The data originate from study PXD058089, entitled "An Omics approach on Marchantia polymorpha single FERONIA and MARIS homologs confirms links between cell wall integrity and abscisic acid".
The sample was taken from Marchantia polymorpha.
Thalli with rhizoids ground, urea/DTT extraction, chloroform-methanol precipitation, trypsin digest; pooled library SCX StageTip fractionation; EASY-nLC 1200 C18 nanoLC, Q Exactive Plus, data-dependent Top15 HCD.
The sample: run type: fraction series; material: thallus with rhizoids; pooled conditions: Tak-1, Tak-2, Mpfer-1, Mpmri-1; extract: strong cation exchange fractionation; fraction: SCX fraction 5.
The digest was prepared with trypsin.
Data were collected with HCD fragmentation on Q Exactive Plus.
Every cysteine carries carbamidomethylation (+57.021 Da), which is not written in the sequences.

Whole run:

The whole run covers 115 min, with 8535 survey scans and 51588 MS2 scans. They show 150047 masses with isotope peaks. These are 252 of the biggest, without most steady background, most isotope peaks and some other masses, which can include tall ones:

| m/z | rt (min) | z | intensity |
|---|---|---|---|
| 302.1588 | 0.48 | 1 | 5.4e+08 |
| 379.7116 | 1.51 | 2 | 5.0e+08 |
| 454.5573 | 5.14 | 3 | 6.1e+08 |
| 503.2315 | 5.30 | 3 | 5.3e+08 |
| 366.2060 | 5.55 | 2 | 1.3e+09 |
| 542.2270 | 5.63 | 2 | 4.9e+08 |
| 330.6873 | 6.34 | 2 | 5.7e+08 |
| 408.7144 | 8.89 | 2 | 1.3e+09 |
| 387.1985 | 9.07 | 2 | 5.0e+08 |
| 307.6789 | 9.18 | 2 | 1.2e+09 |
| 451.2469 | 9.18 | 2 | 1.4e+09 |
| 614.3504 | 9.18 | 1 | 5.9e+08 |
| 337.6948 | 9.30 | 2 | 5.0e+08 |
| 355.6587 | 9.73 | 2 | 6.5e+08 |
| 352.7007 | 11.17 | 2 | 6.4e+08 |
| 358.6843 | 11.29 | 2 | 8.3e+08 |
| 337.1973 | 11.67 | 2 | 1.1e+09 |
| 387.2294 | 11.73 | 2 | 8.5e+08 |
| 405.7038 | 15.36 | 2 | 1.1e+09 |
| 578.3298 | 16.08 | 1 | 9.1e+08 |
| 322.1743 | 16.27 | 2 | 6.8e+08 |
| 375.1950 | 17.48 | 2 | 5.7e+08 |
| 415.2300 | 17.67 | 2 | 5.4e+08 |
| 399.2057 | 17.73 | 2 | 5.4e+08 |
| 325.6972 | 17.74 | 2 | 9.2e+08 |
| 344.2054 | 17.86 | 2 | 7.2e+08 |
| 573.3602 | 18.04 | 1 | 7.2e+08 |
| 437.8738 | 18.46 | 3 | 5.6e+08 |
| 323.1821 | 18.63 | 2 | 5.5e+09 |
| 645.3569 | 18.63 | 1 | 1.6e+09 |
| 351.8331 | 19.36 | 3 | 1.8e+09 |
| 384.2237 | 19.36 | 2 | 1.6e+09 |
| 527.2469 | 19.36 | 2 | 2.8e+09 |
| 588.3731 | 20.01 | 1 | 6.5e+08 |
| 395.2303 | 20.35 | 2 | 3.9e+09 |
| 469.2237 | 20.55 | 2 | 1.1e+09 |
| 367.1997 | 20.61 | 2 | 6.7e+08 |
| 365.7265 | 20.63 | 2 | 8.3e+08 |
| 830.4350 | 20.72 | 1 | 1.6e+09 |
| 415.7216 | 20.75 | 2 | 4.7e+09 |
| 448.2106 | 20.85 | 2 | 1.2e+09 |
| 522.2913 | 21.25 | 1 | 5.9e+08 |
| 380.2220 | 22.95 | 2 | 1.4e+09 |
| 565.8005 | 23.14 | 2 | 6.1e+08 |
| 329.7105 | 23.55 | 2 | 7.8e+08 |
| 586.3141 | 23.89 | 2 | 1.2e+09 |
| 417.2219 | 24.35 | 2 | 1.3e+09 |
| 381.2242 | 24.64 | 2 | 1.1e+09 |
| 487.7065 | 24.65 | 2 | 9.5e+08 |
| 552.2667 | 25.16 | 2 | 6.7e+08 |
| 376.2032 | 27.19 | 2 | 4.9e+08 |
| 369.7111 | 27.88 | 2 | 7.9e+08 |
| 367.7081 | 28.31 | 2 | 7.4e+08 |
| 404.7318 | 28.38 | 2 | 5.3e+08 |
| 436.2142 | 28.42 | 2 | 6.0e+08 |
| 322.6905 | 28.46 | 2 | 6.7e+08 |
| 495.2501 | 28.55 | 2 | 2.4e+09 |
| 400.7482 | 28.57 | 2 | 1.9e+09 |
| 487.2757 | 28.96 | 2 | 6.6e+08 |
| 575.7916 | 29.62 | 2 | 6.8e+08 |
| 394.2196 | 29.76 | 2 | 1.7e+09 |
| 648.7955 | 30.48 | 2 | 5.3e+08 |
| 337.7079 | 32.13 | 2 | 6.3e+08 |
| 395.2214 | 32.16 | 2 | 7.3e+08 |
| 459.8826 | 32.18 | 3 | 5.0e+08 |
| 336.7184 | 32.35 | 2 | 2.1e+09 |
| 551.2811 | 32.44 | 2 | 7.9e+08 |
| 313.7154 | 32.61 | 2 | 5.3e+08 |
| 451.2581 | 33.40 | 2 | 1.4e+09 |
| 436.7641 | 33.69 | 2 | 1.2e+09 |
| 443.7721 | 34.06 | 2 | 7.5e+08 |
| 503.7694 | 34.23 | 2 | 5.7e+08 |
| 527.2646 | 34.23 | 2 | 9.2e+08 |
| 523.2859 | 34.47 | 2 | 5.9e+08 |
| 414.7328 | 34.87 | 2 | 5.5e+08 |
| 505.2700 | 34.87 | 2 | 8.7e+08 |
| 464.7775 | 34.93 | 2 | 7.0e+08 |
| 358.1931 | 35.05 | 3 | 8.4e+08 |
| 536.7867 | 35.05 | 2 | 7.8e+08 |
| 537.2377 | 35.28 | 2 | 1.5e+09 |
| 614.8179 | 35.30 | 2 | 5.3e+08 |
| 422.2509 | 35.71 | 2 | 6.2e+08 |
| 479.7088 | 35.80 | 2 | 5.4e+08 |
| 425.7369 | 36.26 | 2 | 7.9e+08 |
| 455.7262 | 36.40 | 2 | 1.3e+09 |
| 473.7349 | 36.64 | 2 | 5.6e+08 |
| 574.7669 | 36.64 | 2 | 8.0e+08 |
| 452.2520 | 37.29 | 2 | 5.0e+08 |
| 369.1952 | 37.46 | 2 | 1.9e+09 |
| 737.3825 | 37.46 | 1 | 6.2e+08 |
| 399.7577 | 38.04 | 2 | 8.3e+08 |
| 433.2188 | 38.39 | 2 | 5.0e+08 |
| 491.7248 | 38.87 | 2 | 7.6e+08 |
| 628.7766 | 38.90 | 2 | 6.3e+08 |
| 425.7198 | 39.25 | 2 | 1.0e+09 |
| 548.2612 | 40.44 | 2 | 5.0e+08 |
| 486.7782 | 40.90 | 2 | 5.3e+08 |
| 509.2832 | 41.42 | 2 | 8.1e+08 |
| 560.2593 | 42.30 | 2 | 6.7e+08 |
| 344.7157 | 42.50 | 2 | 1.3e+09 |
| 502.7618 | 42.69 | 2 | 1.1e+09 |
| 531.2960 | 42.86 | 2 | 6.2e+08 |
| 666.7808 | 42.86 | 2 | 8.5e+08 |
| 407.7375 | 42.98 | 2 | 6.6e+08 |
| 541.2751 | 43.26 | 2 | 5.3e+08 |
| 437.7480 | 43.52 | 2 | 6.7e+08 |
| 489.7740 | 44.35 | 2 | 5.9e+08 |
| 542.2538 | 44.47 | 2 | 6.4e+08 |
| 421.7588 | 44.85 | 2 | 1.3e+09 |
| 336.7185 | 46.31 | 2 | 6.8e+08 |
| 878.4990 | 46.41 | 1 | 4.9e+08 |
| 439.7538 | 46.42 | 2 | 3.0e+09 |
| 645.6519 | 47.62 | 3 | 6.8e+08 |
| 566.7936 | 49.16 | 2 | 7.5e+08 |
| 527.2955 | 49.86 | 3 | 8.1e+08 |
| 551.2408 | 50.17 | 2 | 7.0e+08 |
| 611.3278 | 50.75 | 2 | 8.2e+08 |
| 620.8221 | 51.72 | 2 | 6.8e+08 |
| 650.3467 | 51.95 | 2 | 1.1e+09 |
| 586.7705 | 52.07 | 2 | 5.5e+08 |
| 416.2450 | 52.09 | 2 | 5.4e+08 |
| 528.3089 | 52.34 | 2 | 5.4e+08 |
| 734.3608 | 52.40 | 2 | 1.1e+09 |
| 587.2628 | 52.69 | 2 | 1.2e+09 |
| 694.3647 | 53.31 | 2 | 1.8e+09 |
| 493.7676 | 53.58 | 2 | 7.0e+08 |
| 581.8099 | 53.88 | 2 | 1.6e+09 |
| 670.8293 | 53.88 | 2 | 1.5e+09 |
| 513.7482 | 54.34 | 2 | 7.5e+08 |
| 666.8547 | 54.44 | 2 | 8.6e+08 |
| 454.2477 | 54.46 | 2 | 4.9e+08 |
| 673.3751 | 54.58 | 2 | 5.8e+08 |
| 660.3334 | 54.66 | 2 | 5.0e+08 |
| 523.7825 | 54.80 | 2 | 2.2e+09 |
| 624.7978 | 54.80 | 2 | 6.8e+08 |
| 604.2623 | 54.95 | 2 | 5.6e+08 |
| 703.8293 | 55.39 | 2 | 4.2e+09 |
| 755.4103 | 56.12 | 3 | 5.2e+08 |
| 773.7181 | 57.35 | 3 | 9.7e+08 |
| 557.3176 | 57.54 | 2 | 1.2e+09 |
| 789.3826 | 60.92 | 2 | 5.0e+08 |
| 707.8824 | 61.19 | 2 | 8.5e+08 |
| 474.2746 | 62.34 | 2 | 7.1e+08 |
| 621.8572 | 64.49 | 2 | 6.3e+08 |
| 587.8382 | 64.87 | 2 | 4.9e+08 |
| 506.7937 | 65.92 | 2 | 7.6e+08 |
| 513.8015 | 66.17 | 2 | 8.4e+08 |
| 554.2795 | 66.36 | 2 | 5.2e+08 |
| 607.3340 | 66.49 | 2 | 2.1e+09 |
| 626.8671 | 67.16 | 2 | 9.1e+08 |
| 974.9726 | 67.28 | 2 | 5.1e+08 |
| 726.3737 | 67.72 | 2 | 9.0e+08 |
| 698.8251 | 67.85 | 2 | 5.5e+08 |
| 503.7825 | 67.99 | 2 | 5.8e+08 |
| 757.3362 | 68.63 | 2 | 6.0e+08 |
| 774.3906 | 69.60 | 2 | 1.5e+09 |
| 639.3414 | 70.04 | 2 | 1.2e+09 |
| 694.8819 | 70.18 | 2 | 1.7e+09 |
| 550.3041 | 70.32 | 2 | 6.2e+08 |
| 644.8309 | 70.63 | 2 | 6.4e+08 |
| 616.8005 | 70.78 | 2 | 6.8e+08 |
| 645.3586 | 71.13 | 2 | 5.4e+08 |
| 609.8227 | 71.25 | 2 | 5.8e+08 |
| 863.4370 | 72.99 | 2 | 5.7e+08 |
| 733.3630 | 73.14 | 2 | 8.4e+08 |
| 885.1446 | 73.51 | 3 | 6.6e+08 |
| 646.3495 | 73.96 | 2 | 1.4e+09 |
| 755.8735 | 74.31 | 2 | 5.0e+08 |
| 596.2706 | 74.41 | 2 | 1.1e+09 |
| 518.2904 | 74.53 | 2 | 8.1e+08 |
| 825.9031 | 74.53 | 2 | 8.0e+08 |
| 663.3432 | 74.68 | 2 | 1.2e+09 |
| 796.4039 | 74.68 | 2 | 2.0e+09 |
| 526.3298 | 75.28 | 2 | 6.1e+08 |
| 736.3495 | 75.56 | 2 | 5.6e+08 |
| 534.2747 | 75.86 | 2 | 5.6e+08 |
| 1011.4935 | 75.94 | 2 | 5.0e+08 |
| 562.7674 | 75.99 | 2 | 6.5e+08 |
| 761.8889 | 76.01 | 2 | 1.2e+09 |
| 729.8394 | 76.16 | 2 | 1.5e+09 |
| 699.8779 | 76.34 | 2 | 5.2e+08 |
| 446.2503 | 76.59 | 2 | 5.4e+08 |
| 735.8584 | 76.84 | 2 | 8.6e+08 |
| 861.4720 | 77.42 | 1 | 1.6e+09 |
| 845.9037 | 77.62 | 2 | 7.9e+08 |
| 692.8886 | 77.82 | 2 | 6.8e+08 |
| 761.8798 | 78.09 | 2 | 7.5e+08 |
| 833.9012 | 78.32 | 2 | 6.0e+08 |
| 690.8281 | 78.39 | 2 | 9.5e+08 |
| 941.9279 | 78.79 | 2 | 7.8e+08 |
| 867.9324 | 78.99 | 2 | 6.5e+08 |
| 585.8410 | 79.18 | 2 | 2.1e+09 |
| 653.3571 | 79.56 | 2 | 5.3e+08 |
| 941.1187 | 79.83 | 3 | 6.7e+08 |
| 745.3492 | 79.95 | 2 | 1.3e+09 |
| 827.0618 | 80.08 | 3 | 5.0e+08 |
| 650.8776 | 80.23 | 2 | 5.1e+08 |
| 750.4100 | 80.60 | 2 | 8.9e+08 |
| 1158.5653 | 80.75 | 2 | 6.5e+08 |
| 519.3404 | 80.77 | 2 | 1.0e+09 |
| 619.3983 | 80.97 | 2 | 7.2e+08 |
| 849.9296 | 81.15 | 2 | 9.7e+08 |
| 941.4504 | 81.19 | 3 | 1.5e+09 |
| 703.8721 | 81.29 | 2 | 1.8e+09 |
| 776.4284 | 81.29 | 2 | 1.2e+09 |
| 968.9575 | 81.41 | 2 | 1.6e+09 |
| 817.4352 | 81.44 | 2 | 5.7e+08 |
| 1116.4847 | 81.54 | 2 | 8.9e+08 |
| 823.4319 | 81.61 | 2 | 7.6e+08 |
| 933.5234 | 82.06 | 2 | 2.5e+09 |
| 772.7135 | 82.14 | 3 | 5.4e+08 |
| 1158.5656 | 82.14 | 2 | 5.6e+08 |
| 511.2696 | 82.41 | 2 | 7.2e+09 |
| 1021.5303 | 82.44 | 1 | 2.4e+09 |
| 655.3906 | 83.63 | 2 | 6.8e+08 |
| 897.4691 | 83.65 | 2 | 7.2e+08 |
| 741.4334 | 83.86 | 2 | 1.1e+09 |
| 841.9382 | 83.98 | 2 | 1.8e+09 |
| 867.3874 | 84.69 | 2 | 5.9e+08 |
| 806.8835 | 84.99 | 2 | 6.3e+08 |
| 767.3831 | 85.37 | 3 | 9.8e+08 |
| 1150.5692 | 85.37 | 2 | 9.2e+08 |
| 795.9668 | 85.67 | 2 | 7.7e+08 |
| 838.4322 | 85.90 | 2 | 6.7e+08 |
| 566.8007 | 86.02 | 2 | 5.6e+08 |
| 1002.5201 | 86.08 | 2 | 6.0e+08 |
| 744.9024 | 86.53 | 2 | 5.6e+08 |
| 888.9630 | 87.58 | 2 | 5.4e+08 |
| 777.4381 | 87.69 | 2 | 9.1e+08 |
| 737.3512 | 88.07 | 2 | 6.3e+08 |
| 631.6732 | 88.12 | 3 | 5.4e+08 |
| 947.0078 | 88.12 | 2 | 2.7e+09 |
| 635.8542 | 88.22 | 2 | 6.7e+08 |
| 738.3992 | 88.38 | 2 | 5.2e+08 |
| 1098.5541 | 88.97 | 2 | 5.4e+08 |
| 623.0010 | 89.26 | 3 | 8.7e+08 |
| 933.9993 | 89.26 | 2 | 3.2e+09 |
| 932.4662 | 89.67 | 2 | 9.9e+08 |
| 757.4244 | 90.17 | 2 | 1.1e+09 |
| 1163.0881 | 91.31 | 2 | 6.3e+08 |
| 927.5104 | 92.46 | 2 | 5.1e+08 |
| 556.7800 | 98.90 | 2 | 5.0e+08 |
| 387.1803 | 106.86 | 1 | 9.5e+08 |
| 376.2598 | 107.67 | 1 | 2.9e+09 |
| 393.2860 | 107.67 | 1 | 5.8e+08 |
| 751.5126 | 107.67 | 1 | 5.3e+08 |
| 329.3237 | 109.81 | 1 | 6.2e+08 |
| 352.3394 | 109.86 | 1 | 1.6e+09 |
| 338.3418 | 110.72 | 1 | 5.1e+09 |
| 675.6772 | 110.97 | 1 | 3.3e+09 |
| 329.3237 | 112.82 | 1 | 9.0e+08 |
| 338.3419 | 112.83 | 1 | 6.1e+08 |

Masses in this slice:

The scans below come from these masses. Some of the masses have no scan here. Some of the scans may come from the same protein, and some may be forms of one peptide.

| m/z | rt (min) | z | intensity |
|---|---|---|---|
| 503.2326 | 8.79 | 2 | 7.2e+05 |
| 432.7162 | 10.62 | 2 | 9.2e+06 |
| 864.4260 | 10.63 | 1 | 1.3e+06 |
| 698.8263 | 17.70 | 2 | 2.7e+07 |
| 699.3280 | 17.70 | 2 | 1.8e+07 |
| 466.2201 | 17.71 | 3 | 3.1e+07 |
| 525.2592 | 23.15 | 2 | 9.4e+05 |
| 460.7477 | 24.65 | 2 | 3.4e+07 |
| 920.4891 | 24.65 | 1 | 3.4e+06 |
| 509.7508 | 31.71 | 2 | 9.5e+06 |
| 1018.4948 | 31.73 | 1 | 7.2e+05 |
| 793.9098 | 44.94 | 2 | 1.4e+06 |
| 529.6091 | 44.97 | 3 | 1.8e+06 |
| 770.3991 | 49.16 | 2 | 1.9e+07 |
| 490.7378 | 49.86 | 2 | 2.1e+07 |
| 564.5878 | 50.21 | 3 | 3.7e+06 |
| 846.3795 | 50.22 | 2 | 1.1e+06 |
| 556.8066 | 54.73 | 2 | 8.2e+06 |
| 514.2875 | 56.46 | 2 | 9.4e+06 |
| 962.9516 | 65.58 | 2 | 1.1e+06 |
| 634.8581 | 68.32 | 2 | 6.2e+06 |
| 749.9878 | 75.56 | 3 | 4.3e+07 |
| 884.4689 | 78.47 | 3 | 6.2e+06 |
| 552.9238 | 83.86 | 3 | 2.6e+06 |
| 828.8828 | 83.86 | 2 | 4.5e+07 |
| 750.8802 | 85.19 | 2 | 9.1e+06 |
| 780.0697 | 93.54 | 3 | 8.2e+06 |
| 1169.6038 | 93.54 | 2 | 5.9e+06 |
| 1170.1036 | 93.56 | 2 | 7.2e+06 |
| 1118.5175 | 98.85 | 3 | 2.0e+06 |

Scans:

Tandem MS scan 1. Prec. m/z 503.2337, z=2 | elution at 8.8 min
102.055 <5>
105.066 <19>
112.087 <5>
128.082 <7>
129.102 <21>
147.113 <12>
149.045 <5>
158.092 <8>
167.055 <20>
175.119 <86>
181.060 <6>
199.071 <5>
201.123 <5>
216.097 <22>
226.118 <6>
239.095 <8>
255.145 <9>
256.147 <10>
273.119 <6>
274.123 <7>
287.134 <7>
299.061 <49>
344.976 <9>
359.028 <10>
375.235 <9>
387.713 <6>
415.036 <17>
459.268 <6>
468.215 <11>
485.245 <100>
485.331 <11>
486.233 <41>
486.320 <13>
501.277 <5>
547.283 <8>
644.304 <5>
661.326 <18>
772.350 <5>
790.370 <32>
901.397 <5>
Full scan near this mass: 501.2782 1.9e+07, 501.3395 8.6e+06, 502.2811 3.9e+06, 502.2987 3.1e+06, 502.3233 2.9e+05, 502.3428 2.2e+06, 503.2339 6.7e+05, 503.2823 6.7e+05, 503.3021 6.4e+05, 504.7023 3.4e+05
Possible identities:
- SQENGDSIR: fairly confident, 95%
Annotation: 175.119 is y1 | 790.370 is y7 | 216.097 is b2 | 661.326 is y6 | 375.235 is y3 | 158.092 is y1-17 | 547.283 is y5 | 112.087 is Imm-R-17 | 901.397 is y8-17 | 199.071 is b2-17 | 102.055 is Imm-E | 644.304 is y6-17

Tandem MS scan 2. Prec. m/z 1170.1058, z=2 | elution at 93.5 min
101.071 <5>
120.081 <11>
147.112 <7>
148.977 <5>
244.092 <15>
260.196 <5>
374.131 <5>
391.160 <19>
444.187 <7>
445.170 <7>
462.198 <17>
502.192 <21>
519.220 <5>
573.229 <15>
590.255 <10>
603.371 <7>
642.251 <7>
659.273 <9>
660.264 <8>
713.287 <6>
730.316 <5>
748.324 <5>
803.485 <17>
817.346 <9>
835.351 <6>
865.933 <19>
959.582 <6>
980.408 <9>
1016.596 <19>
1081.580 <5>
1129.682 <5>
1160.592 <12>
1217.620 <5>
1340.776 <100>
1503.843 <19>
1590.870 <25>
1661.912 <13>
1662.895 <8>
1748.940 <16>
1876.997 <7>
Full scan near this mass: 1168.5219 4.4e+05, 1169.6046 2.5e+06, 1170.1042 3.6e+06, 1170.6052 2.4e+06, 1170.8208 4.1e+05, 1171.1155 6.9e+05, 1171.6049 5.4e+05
Possible identities:
- QDFAGASASYPNLGGVSLTELIK selected as M+1: confident, 99%
Annotation: 1340.776 is y13 | 1590.870 is y15 | 502.192 is b5-17 | 391.160 is b3 | 1503.843 is y14 | 1016.596 is y10 | 803.485 is y7 | 462.198 is b4 | 1748.940 is y17 | 573.229 is b6-17 | 244.092 is b2 | 1661.912 is y16 | 1160.592 is precursor-18^2 | 120.081 is Imm-F | 590.255 is b6 | 980.408 is b10-18 | 817.346 is b9-18 | 659.273 is b7-18 | 660.264 is b7-17 | 1876.997 is y19 | 603.371 is y5 | 147.112 is y1 | 445.170 is b4-17 | 444.187 is b4-18 | 959.582 is y9 | 835.351 is b9 | 374.131 is b3-17 | 748.324 is b8 | 730.316 is b8-18 | 519.220 is b5 | 260.196 is y2 | 101.071 is a1 | 1129.682 is y11

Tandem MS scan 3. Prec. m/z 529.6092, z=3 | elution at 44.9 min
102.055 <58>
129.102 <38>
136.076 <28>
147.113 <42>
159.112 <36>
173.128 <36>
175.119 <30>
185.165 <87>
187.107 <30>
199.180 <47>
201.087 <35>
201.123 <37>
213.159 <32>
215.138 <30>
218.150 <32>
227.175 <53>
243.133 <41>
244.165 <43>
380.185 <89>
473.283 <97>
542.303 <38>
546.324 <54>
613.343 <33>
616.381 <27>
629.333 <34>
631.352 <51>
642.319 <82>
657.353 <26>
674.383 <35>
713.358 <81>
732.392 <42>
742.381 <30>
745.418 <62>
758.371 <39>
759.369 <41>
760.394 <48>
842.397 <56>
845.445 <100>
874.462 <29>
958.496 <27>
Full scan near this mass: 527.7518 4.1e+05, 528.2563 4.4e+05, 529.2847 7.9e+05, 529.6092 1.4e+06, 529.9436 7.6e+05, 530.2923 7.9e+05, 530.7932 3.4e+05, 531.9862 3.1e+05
Possible identities:
- DRQELAEAQSQLAK: confident, 99%
Annotation: 642.319 is b5 | 713.358 is b6 | 745.418 is y7 | 102.055 is Imm-E | 842.397 is b7 | 546.324 is y5 | 147.113 is y1 | 129.102 is y1-18 | 201.123 is y2-17 | 674.383 is y6 | 218.150 is y2 | 874.462 is y8 | 657.353 is y6-17

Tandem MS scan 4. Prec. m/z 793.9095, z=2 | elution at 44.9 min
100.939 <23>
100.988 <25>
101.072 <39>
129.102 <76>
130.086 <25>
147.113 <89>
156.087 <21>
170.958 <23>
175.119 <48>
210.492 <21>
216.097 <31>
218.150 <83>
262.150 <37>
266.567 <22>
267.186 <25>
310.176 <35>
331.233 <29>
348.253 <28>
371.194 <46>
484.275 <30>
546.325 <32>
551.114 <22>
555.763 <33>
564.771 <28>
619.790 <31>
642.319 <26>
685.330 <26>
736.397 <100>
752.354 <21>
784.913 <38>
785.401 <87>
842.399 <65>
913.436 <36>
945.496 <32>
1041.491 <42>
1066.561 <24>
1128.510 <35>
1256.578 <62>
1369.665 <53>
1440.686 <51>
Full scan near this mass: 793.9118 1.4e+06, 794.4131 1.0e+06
The same neutral mass as scan 3, at another charge and at about the same time. Recurring here: scan 3's b5, b7, y1, y2 and y5.
Possible identities:
- DRQELAEAQSQLAK: confident, 98%
Annotation: 736.397 is y13^2 | 147.113 is y1 | 785.401 is precursor-17^2 | 218.150 is y2 | 129.102 is y1-18 | 842.399 is b7 | 1256.578 is b11 | 1369.665 is b12 | 1440.686 is b13 | 371.194 is internal QEL | 1041.491 is b9 | 101.072 is Imm-Q | 784.913 is precursor-18^2 | 913.436 is b8 | 1128.510 is b10 | 555.763 is b10-18^2 | 546.325 is y5 | 945.496 is y9 | 216.097 is internal QS | 619.790 is b11-18^2 | 331.233 is y3 | 564.771 is b10^2 | 685.330 is b12^2 | 642.319 is b5 | 130.086 is y1-17

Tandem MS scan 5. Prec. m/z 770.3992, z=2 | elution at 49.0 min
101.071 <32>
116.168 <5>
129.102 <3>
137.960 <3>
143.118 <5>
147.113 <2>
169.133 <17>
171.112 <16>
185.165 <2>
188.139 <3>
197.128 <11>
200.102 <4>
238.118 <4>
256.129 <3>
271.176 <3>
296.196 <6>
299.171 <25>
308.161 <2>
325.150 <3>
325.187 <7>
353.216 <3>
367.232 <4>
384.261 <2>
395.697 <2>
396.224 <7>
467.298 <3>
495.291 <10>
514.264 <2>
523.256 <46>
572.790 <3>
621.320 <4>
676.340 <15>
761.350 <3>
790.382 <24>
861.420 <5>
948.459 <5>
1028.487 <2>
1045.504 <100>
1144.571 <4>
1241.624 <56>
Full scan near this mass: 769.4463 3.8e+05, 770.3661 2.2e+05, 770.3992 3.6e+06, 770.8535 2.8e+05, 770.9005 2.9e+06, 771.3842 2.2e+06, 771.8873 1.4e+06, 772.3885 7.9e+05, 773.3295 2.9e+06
Possible identities:
- VAQPVPSAPSGGGYPR: fairly confident, 90%
Annotation: 1045.504 is y11 | 1241.624 is y13 | 523.256 is y11^2 | 101.071 is Imm-Q | 299.171 is b3 | 790.382 is y8 | 169.133 is internal PV-28 | 171.112 is b2 | 676.340 is y14-18^2 | 197.128 is internal PV | 495.291 is b5 | 396.224 is b4 | 325.187 is internal QPV | 143.118 is a2 | 948.459 is y10 | 861.420 is y9 | 621.320 is y13^2 | 1144.571 is y12 | 200.102 is internal AQ | 238.118 is internal PSA-18 | 256.129 is internal PSA | 572.790 is y12^2 | 271.176 is a3 | 467.298 is a5 | 1028.487 is y11-17 | 395.697 is y8^2

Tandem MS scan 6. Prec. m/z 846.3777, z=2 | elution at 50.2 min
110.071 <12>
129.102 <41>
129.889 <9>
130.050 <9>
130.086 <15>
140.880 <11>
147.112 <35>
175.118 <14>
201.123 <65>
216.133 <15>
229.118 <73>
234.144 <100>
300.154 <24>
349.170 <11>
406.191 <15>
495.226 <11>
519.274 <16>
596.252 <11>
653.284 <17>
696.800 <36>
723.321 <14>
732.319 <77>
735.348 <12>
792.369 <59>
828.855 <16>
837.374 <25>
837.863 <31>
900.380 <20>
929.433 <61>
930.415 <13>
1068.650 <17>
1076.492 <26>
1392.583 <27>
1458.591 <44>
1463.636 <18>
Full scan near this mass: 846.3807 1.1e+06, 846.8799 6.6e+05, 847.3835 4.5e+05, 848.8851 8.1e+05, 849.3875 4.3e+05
Possible identities:
- DLASNDFHGSELGDSK: confident, 99%
Annotation: 234.144 is y2 | 732.319 is y14^2 | 229.118 is b2 | 201.123 is a2 | 929.433 is y9 | 792.369 is y8 | 129.102 is y1-18 | 696.800 is y13^2 | 147.112 is y1 | 837.863 is precursor-17^2 | 1392.583 is y13 | 1076.492 is y10 | 837.374 is precursor-18^2 | 300.154 is b3 | 900.380 is b8 | 1463.636 is y14 | 653.284 is y12^2 | 519.274 is y5 | 130.086 is y1-17 | 406.191 is y4 | 216.133 is y2-18 | 723.321 is y14-18^2 | 110.071 is Imm-H | 735.348 is y7 | 349.170 is y3

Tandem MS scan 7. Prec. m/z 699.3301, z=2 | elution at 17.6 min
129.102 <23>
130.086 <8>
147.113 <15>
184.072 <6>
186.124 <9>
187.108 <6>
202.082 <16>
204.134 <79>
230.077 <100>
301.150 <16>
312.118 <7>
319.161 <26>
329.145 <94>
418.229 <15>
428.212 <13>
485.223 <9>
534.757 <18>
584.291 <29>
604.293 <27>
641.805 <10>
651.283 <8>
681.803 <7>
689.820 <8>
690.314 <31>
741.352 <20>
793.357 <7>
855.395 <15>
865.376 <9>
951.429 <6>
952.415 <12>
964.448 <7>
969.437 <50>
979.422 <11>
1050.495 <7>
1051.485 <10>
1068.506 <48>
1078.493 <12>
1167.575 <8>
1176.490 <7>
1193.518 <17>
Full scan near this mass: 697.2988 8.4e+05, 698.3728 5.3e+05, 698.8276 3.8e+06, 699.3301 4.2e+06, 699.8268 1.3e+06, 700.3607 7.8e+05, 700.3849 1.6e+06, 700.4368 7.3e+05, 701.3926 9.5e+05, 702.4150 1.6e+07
Possible identities:
- NDVVNNHGEVDGK selected as M+1: confident, 99%
Annotation: 230.077 is b2 | 329.145 is b3 | 204.134 is y2 | 969.437 is y9 | 1068.506 is y10 | 690.314 is precursor-17^2 | 584.291 is y11^2 | 604.293 is y6 | 319.161 is y3 | 129.102 is y1-18 | 741.352 is y7 | 534.757 is y10^2 | 1193.518 is b11 | 202.082 is a2 | 301.150 is a3 | 147.113 is y1 | 855.395 is y8 | 418.229 is y4 | 428.212 is b4 | 1078.493 is b10 | 952.415 is y9-17 | 979.422 is b9 | 1051.485 is y10-17 | 641.805 is y12^2 | 186.124 is y2-18 | 485.223 is y9^2 | 1167.575 is y11 | 130.086 is y1-17 | 689.820 is precursor-18^2 | 1050.495 is y10-18 | 1176.490 is b11-17 | 793.357 is b7 | 312.118 is b3-17 | 951.429 is y9-18 | 187.108 is y2-17

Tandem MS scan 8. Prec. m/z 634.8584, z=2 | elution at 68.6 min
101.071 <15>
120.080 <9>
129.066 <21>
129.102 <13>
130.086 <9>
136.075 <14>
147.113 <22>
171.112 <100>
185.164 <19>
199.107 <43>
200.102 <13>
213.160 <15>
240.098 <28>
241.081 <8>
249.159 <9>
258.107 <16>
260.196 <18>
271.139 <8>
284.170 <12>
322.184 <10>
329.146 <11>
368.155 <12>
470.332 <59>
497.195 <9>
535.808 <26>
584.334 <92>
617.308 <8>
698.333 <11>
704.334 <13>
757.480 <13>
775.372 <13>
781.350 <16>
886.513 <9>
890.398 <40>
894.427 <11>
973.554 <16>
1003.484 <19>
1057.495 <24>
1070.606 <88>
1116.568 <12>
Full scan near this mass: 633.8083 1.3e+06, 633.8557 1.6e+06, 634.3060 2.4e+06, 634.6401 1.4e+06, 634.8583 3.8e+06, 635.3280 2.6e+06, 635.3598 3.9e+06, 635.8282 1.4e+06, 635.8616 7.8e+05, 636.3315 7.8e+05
Possible identities:
- TPPSESSIPILK: confident, 99%
Annotation: 171.112 is a2 | 584.334 is y11^2 | 1070.606 is y10 | 470.332 is y4 | 199.107 is b2 | 535.808 is y10^2 | 147.113 is y1 | 260.196 is y2 | 973.554 is y9 | 757.480 is y7 | 129.102 is y1-18 | 130.086 is y1-17

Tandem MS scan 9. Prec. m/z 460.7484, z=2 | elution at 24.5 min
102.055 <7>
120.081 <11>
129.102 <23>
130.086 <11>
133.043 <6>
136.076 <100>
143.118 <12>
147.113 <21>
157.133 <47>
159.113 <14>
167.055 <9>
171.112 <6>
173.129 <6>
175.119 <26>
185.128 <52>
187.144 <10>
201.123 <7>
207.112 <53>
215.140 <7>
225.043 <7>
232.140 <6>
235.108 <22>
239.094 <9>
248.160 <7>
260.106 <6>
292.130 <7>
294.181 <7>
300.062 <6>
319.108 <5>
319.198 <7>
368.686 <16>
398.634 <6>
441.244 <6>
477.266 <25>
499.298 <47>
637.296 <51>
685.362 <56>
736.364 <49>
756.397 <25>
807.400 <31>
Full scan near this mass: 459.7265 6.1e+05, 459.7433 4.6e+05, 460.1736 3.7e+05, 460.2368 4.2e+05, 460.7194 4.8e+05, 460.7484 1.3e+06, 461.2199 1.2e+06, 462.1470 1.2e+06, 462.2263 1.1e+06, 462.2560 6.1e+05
Possible identities:
- LAVCSAATK: confident, 99%
Annotation: 185.128 is b2 | 637.296 is y6 | 736.364 is y7 | 157.133 is a2 | 807.400 is y8 | 477.266 is y5 | 129.102 is y1-18 | 147.113 is y1 | 368.686 is y7^2 | 130.086 is y1-17 | 248.160 is y2 | 319.198 is y3 | 133.043 is Imm-C(cam) | 319.108 is internal CSA

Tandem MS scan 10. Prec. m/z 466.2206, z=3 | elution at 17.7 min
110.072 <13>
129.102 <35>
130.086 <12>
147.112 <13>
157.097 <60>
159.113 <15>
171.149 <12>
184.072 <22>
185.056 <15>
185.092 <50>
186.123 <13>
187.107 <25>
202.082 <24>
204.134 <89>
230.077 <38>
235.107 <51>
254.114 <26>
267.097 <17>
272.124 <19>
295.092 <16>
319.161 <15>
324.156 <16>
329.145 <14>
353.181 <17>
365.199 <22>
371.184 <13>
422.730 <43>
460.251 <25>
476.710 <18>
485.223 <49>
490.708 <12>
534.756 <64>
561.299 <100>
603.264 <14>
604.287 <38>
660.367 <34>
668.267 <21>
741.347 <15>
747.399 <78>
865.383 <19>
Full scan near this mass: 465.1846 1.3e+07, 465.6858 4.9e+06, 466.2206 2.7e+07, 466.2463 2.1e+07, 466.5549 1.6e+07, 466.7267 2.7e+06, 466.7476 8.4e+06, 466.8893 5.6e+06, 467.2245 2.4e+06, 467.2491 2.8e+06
Possible identities:
- NDVVNNHGEVDGK: confident, 99%
Annotation: 204.134 is y2 | 534.756 is y10^2 | 485.223 is y9^2 | 230.077 is b2 | 604.287 is y6 | 129.102 is y1-18 | 187.107 is y2-17 | 202.082 is a2 | 272.124 is internal VDG | 476.710 is y9-17^2 | 741.347 is y7 | 319.161 is y3 | 329.145 is b3 | 186.123 is y2-18 | 110.072 is Imm-H | 147.112 is y1 | 130.086 is y1-17

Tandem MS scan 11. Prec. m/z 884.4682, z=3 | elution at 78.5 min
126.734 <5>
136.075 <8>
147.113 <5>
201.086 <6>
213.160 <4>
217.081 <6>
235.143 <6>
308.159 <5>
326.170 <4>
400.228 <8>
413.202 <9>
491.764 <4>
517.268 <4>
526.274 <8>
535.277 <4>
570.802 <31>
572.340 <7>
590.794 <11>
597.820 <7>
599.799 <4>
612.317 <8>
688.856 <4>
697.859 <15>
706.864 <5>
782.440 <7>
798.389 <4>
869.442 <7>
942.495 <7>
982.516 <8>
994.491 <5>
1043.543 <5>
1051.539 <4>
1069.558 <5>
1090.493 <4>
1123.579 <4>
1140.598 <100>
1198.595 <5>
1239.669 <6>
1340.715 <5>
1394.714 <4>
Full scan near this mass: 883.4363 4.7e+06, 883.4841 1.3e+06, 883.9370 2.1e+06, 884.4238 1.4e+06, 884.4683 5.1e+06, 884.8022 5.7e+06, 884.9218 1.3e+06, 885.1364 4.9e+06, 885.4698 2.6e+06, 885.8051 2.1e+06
Possible identities:
- EAPKDVTAGLSELTVPTGGQQGPTAVK: fairly confident, 90%
Annotation: 1140.598 is y12 | 570.802 is y12^2 | 697.859 is b14-18^2 | 590.794 is b12-18^2 | 982.516 is b10 | 526.274 is b11-18^2 | 572.340 is y6 | 942.495 is y10 | 869.442 is b9 | 217.081 is internal SE | 1239.669 is y13 | 201.086 is b2 | 706.864 is b14^2 | 147.113 is y1 | 1340.715 is y14 | 1198.595 is b12 | 1069.558 is b11 | 1043.543 is y11 | 599.799 is b12^2 | 535.277 is b11^2 | 491.764 is b10^2 | 1394.714 is b14-18 | 1123.579 is y12-17 | 1051.539 is b11-18

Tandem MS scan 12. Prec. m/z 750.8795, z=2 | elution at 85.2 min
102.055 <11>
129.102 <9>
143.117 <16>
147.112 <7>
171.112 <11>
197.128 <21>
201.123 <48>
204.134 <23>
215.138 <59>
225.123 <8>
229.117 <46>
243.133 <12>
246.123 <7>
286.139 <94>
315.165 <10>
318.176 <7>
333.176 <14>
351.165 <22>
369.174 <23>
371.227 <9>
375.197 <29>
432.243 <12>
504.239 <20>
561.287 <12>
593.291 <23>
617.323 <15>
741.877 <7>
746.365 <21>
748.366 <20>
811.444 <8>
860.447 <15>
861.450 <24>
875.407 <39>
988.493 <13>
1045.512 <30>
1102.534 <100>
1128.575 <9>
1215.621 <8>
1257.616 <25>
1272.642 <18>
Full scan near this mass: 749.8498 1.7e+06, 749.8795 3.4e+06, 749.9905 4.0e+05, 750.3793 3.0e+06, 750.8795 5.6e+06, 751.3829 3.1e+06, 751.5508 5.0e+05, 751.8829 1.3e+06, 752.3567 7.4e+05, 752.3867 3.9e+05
Possible identities:
- DLGLGGLEELEGGGGK: confident, 99%
Annotation: 1102.534 is y12 | 286.139 is b3 | 215.138 is internal LE-28 | 201.123 is a2 | 229.117 is b2 | 875.407 is y9 | 1045.512 is y11 | 375.197 is y5 | 204.134 is y2 | 746.365 is y8 | 504.239 is y6 | 1272.642 is y14 | 143.117 is internal LG-28 | 617.323 is y7 | 988.493 is y10 | 243.133 is internal LE | 171.112 is internal LG | 102.055 is Imm-E | 129.102 is y1-18 | 225.123 is internal LE-18 | 1215.621 is y13 | 318.176 is y4 | 147.112 is y1 | 741.877 is precursor-18^2

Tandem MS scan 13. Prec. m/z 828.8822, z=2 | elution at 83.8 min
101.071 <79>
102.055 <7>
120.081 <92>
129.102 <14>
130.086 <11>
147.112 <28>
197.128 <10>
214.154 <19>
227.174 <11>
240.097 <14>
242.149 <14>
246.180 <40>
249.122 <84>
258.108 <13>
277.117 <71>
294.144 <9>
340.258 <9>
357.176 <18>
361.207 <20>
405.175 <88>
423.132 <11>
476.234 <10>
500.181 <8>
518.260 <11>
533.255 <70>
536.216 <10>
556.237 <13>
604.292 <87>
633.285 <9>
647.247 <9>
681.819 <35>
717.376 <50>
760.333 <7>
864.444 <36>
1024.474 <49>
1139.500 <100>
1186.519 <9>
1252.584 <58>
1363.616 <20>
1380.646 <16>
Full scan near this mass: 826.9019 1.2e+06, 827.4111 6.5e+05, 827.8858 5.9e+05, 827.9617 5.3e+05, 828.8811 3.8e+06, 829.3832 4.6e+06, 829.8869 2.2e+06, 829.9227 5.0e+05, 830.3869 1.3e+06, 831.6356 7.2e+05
Possible identities:
- FEQLDCFLAGDDVK: confident, 99%
Annotation: 1139.500 is y10 | 120.081 is Imm-F | 405.175 is b3 | 604.292 is y6 | 249.122 is a2 | 101.071 is Imm-Q | 277.117 is b2 | 533.255 is y5 | 1252.584 is y11 | 717.376 is y7 | 1024.474 is y9 | 246.180 is y2 | 864.444 is y8 | 681.819 is y12-18^2 | 147.112 is y1 | 1363.616 is y12-17 | 361.207 is y3 | 214.154 is internal QL-28 | 357.176 is internal QLD | 1380.646 is y12 | 242.149 is internal QL | 240.097 is internal EQ-18 | 129.102 is y1-18 | 258.108 is internal EQ | 518.260 is b4 | 130.086 is y1-17 | 423.132 is internal DCF | 536.216 is internal LDCF | 476.234 is y4 | 633.285 is b5 | 102.055 is Imm-E

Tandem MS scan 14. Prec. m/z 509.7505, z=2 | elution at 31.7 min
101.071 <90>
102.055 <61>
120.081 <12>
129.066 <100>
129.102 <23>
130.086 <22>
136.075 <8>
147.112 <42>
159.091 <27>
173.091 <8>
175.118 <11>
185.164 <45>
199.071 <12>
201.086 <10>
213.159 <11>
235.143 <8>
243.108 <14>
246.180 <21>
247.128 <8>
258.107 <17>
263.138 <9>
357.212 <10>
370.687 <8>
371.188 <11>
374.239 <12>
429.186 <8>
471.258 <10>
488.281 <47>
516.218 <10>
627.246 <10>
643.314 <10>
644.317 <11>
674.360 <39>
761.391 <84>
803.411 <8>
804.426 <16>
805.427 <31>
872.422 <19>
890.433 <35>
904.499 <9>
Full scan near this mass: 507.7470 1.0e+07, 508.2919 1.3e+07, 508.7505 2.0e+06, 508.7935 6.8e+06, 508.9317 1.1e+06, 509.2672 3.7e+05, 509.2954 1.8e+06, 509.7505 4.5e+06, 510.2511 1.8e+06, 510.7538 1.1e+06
Possible identities:
- GAESWNQVK: confident, 99%
Annotation: 129.066 is b2 | 101.071 is a2 | 761.391 is y6 | 102.055 is Imm-E | 488.281 is y4 | 147.112 is y1 | 674.360 is y5 | 890.433 is y7 | 159.091 is Imm-W | 129.102 is y1-18 | 130.086 is y1-17 | 246.180 is y2 | 872.422 is y7-18 | 258.107 is b3 | 243.108 is internal NQ | 374.239 is y3 | 471.258 is y4-17 | 357.212 is y3-17 | 516.218 is internal SWNQ | 627.246 is b6-18 | 201.086 is internal AE | 429.186 is internal WNQ | 173.091 is internal AE-28

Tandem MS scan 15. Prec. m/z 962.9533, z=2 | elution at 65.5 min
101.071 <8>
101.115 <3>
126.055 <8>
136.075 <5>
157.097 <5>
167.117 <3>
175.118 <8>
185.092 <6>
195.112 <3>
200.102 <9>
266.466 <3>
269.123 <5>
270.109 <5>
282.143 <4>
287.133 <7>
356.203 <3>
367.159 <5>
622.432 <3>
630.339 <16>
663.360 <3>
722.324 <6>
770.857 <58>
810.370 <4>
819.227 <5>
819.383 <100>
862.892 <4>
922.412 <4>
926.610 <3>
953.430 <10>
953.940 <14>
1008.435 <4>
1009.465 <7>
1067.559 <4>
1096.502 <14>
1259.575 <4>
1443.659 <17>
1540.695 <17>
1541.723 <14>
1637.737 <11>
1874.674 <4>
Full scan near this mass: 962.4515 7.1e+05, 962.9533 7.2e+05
Possible identities:
- QASPPPSYSSYEPMQVR selected as M+1: confident, 99%
Annotation: 819.383 is y14^2 | 770.857 is y13^2 | 1443.659 is y12 | 1540.695 is y13 | 630.339 is y5 | 953.940 is precursor-17^2 | 1096.502 is y9 | 1637.737 is y14 | 953.430 is precursor-18^2 | 200.102 is b2 | 175.118 is y1 | 101.071 is a1 | 287.133 is b3 | 1009.465 is y8 | 185.092 is internal SP | 722.324 is y12^2 | 269.123 is b3-18 | 157.097 is internal SP-28 | 136.075 is Imm-Y | 270.109 is b3-17 | 367.159 is b4-17 | 282.143 is internal SPP | 810.370 is b8-18 | 1259.575 is y10 | 862.892 is y15^2 | 195.112 is internal PP | 167.117 is internal PP-28

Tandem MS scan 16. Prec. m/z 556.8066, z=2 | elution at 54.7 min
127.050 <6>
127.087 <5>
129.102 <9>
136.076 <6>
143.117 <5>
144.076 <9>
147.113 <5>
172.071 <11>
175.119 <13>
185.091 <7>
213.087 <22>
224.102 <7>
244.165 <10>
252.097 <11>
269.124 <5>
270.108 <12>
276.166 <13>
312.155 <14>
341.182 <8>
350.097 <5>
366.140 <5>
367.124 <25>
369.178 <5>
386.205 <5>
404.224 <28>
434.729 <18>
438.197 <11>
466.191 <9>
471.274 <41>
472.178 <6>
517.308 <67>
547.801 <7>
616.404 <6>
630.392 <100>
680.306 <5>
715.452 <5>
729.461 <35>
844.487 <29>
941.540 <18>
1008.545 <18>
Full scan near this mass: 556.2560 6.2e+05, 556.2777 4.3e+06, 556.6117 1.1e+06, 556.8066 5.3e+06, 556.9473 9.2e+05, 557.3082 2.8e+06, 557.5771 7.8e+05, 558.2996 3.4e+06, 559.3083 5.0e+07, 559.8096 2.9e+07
Possible identities:
- NGPDVLLQTR: confident, 99%
Annotation: 630.392 is y5 | 517.308 is y4 | 471.274 is y8^2 | 729.461 is y6 | 844.487 is y7 | 404.224 is y3 | 367.124 is b4-17 | 213.087 is internal PD | 941.540 is y8 | 312.155 is internal PDV | 175.119 is y1 | 276.166 is y2 | 270.108 is internal GPD | 252.097 is b3-17 | 172.071 is b2 | 144.076 is a2 | 466.191 is b5-17 | 185.091 is internal PD-28 | 547.801 is precursor-18^2 | 269.124 is b3 | 366.140 is b4-18 | 369.178 is internal GPDV

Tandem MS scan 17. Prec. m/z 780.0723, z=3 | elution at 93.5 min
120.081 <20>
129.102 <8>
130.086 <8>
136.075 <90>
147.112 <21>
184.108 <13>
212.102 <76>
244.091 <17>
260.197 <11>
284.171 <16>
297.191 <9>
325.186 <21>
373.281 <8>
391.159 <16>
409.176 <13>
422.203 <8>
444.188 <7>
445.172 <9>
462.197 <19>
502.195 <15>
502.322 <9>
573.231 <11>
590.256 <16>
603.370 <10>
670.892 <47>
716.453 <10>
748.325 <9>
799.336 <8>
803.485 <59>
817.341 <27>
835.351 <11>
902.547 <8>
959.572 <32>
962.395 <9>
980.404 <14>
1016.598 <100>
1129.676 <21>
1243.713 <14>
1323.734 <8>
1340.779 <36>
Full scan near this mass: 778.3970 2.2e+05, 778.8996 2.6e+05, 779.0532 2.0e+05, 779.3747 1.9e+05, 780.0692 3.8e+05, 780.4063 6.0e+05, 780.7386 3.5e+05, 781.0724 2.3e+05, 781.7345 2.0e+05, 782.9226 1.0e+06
Possible identities:
- QDFAGASASYPNLGGVSLTELIK: confident, 99%
Annotation: 1016.598 is y10 | 136.075 is Imm-Y | 212.102 is internal PN | 803.485 is y7 | 670.892 is y13^2 | 1340.779 is y13 | 959.572 is y9 | 817.341 is b9-18 | 1129.676 is y11 | 325.186 is internal PNL | 147.112 is y1 | 120.081 is Imm-F | 462.197 is b4 | 244.091 is b2 | 391.159 is b3 | 590.256 is b6 | 502.195 is b5-17 | 1243.713 is y12 | 980.404 is b10-18 | 184.108 is internal PN-28 | 835.351 is b9 | 260.197 is y2 | 573.231 is b6-17 | 603.370 is y5 | 716.453 is y6 | 502.322 is y4 | 748.325 is b8 | 445.172 is b4-17 | 129.102 is y1-18 | 373.281 is y3 | 130.086 is y1-17 | 1323.734 is y13-17 | 902.547 is y8 | 444.188 is b4-18

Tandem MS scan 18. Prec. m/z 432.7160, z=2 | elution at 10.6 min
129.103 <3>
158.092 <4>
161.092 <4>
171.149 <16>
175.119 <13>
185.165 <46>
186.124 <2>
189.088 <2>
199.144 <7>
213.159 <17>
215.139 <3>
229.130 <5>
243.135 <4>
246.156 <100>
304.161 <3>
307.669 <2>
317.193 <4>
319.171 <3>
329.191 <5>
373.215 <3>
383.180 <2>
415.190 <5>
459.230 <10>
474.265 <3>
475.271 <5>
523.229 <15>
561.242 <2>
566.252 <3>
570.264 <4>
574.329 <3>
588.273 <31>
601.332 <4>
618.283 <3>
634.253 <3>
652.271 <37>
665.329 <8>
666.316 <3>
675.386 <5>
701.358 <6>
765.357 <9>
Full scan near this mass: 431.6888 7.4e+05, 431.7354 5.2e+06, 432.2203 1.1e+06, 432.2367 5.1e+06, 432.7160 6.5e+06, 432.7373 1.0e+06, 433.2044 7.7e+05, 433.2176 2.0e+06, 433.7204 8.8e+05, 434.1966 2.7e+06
Possible identities:
- VLEGM(ox)SGR: confident, 99%
Annotation: 185.165 is a2 | 652.271 is y6 | 588.273 is y6-64 | 213.159 is b2 | 523.229 is y5 | 175.119 is y1 | 459.230 is y5-64 | 765.357 is y7 | 701.358 is y7-64 | 158.092 is y1-17 | 319.171 is y3 | 383.180 is y7^2

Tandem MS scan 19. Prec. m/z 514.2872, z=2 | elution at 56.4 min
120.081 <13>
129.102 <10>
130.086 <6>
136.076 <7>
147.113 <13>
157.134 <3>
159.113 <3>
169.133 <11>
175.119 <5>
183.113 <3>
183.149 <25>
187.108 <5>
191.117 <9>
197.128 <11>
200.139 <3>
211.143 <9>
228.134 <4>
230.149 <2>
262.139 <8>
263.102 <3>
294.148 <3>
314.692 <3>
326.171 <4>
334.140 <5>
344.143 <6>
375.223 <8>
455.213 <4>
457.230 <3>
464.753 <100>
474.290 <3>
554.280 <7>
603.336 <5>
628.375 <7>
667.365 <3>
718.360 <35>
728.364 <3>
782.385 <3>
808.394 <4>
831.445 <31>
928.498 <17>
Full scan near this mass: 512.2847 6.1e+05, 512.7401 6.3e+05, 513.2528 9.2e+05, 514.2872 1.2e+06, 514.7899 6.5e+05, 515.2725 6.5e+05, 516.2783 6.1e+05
Possible identities:
- VPIDEVIDK: confident, 99%
Annotation: 464.753 is y8^2 | 718.360 is y6 | 831.445 is y7 | 183.149 is internal PI-28 | 928.498 is y8 | 147.113 is y1 | 197.128 is b2 | 169.133 is a2 | 129.102 is y1-18 | 211.143 is internal PI | 262.139 is y2 | 375.223 is y3 | 554.280 is b5 | 344.143 is internal DEV | 130.086 is y1-17 | 603.336 is y5 | 455.213 is internal PIDE | 326.171 is internal PID | 474.290 is y4 | 667.365 is internal PIDEVI | 457.230 is internal IDEV

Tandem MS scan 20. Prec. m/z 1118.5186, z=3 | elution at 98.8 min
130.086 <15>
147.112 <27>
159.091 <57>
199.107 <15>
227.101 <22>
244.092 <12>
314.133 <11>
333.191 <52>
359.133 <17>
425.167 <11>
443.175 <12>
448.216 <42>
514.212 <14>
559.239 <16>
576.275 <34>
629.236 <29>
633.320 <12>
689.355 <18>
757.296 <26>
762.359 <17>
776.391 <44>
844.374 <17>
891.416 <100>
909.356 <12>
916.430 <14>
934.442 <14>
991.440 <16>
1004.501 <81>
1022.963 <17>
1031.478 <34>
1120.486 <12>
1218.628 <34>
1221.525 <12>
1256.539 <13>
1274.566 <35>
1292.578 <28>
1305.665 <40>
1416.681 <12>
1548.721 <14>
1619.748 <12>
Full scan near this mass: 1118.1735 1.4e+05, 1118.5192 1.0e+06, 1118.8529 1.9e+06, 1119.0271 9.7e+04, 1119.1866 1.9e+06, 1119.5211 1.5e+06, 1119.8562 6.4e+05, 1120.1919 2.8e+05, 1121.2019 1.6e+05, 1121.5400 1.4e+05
Possible identities:
- N(deam)GWPTSSLFETAPESEADQSTLIDSLQDWK: confident, 98%
Annotation: 891.416 is y7 | 1004.501 is y8 | 159.091 is Imm-W | 333.191 is y2 | 776.391 is y6 | 448.216 is y3 | 1305.665 is y11 | 1274.566 is b12-18 | 1031.478 is y18^2 | 1218.628 is y10 | 576.275 is y4 | 629.236 is internal PESEAD | 1292.578 is b12 | 147.112 is y1 | 227.101 is internal PE | 689.355 is y5 | 359.133 is b3 | 844.374 is b8 | 1022.963 is y18-17^2 | 991.440 is b9 | 130.086 is y1-17 | 199.107 is internal PT | 514.212 is internal PESEA | 244.092 is internal DQ | 1619.748 is y29^2 | 1120.486 is b10 | 633.320 is internal PTSSLF | 1416.681 is y12-17 | 443.175 is internal PESE | 1221.525 is b11 | 314.133 is internal PES

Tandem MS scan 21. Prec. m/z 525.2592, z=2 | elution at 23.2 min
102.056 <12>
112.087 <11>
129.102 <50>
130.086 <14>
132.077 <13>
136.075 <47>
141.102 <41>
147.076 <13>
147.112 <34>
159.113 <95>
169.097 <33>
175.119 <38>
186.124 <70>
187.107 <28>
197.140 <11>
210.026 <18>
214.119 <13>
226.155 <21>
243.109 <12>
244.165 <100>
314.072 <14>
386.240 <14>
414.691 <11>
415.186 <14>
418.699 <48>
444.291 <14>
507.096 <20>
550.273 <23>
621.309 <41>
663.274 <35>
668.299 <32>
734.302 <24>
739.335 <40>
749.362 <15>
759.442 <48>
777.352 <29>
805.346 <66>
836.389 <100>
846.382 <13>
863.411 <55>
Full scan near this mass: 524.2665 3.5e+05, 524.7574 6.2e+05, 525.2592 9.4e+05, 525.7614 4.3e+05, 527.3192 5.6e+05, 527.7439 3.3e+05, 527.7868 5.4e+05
Possible identities:
- SVNQANFNR: fairly confident, 95%
Annotation: 159.113 is a2 | 863.411 is y7 | 621.309 is y5 | 175.119 is y1 | 169.097 is b2-18 | 187.107 is b2 | 550.273 is y4 | 749.362 is y6 | 846.382 is y7-17 | 112.087 is Imm-R-17

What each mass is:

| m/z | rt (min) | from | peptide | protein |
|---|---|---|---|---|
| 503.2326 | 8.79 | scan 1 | SQENGDSIR | Polymerase nucleotidyl transferase domain-containing protein (A0AAF6B2C2) |
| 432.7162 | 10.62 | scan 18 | VLEGM(ox)SGR | UBA domain-containing protein (A0AAF6BHQ9) |
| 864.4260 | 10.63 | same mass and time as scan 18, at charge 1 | VLEGM(ox)SGR | UBA domain-containing protein (A0AAF6BHQ9) |
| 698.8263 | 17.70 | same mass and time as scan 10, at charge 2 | NDVVNNHGEVDGK | UBA domain-containing protein (A0AAF6BHQ9) |
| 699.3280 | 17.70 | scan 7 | NDVVNNHGEVDGK selected as M+1 | UBA domain-containing protein (A0AAF6BHQ9) |
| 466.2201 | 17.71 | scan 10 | NDVVNNHGEVDGK | UBA domain-containing protein (A0AAF6BHQ9) |
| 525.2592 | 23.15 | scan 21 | SVNQANFNR | Polymerase nucleotidyl transferase domain-containing protein (A0AAF6B2C2) |
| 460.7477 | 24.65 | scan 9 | LAVCSAATK | Haloacid dehalogenase-like hydrolase domain-containing protein (A0A176WJB6) |
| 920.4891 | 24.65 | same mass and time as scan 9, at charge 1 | LAVCSAATK | Haloacid dehalogenase-like hydrolase domain-containing protein (A0A176WJB6) |
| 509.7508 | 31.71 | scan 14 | GAESWNQVK | MHD domain-containing protein (A0AAF6C016) |
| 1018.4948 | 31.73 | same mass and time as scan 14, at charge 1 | GAESWNQVK | MHD domain-containing protein (A0AAF6C016) |
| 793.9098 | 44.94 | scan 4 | DRQELAEAQSQLAK | UBA domain-containing protein (A0AAF6BHQ9) |
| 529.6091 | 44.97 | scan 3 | DRQELAEAQSQLAK | UBA domain-containing protein (A0AAF6BHQ9) |
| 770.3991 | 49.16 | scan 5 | VAQPVPSAPSGGGYPR | UBA domain-containing protein (A0AAF6BHQ9) |
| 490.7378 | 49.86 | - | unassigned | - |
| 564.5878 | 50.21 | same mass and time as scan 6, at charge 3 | DLASNDFHGSELGDSK | Polymerase nucleotidyl transferase domain-containing protein (A0AAF6B2C2) |
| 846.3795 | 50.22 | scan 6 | DLASNDFHGSELGDSK | Polymerase nucleotidyl transferase domain-containing protein (A0AAF6B2C2) |
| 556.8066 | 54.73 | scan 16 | NGPDVLLQTR | MHD domain-containing protein (A0AAF6C016) |
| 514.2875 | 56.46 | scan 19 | VPIDEVIDK | UBA domain-containing protein (A0AAF6BHQ9) |
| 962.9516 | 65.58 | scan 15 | QASPPPSYSSYEPMQVR selected as M+1 | UBA domain-containing protein (A0AAF6BHQ9) |
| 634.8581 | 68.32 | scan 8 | TPPSESSIPILK | MHD domain-containing protein (A0AAF6C016) |
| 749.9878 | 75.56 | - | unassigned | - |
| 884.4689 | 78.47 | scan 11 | EAPKDVTAGLSELTVPTGGQQGPTAVK | MHD domain-containing protein (A0AAF6C016) |
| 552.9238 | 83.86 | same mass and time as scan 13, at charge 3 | FEQLDCFLAGDDVK | Haloacid dehalogenase-like hydrolase domain-containing protein (A0A176WJB6) |
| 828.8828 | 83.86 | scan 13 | FEQLDCFLAGDDVK | Haloacid dehalogenase-like hydrolase domain-containing protein (A0A176WJB6) |
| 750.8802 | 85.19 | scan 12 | DLGLGGLEELEGGGGK | MHD domain-containing protein (A0AAF6C016) |
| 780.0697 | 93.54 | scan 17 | QDFAGASASYPNLGGVSLTELIK | Haloacid dehalogenase-like hydrolase domain-containing protein (A0A176WJB6) |
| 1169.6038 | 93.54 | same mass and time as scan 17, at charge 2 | QDFAGASASYPNLGGVSLTELIK | Haloacid dehalogenase-like hydrolase domain-containing protein (A0A176WJB6) |
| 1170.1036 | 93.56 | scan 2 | QDFAGASASYPNLGGVSLTELIK selected as M+1 | Haloacid dehalogenase-like hydrolase domain-containing protein (A0A176WJB6) |
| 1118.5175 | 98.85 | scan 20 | N(deam)GWPTSSLFETAPESEADQSTLIDSLQDWK | Haloacid dehalogenase-like hydrolase domain-containing protein (A0A176WJB6) |

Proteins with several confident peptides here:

- Scans 1, 6 and 21: 3 peptides of Polymerase nucleotidyl transferase domain-containing protein (Mp_3g18860, A0AAF6B2C2). These scans cover residues 323-331, 410-418 and 558-573 of its 1494 residues.
- Scans 2, 9, 13, 17 and 20: 4 peptides of Haloacid dehalogenase-like hydrolase domain-containing protein (AXG93_3218s1170, A0A176WJB6). These scans cover residues 162-191, 223-231, 247-260 and 314-336 of its 345 residues.
- Scans 3, 4, 5, 7, 10, 15, 18 and 19: 6 peptides of UBA domain-containing protein (Mp_5g12800, A0AAF6BHQ9). These scans cover residues 91-107, 153-160, 180-192, 212-225, 531-546 and 577-585 of its 635 residues.
- Scans 8, 11, 12, 14 and 16: 5 peptides of MHD domain-containing protein (Mp_7g15640, A0AAF6C016). These scans cover residues 12-21, 183-191, 277-303, 354-369 and 478-489 of its 651 residues.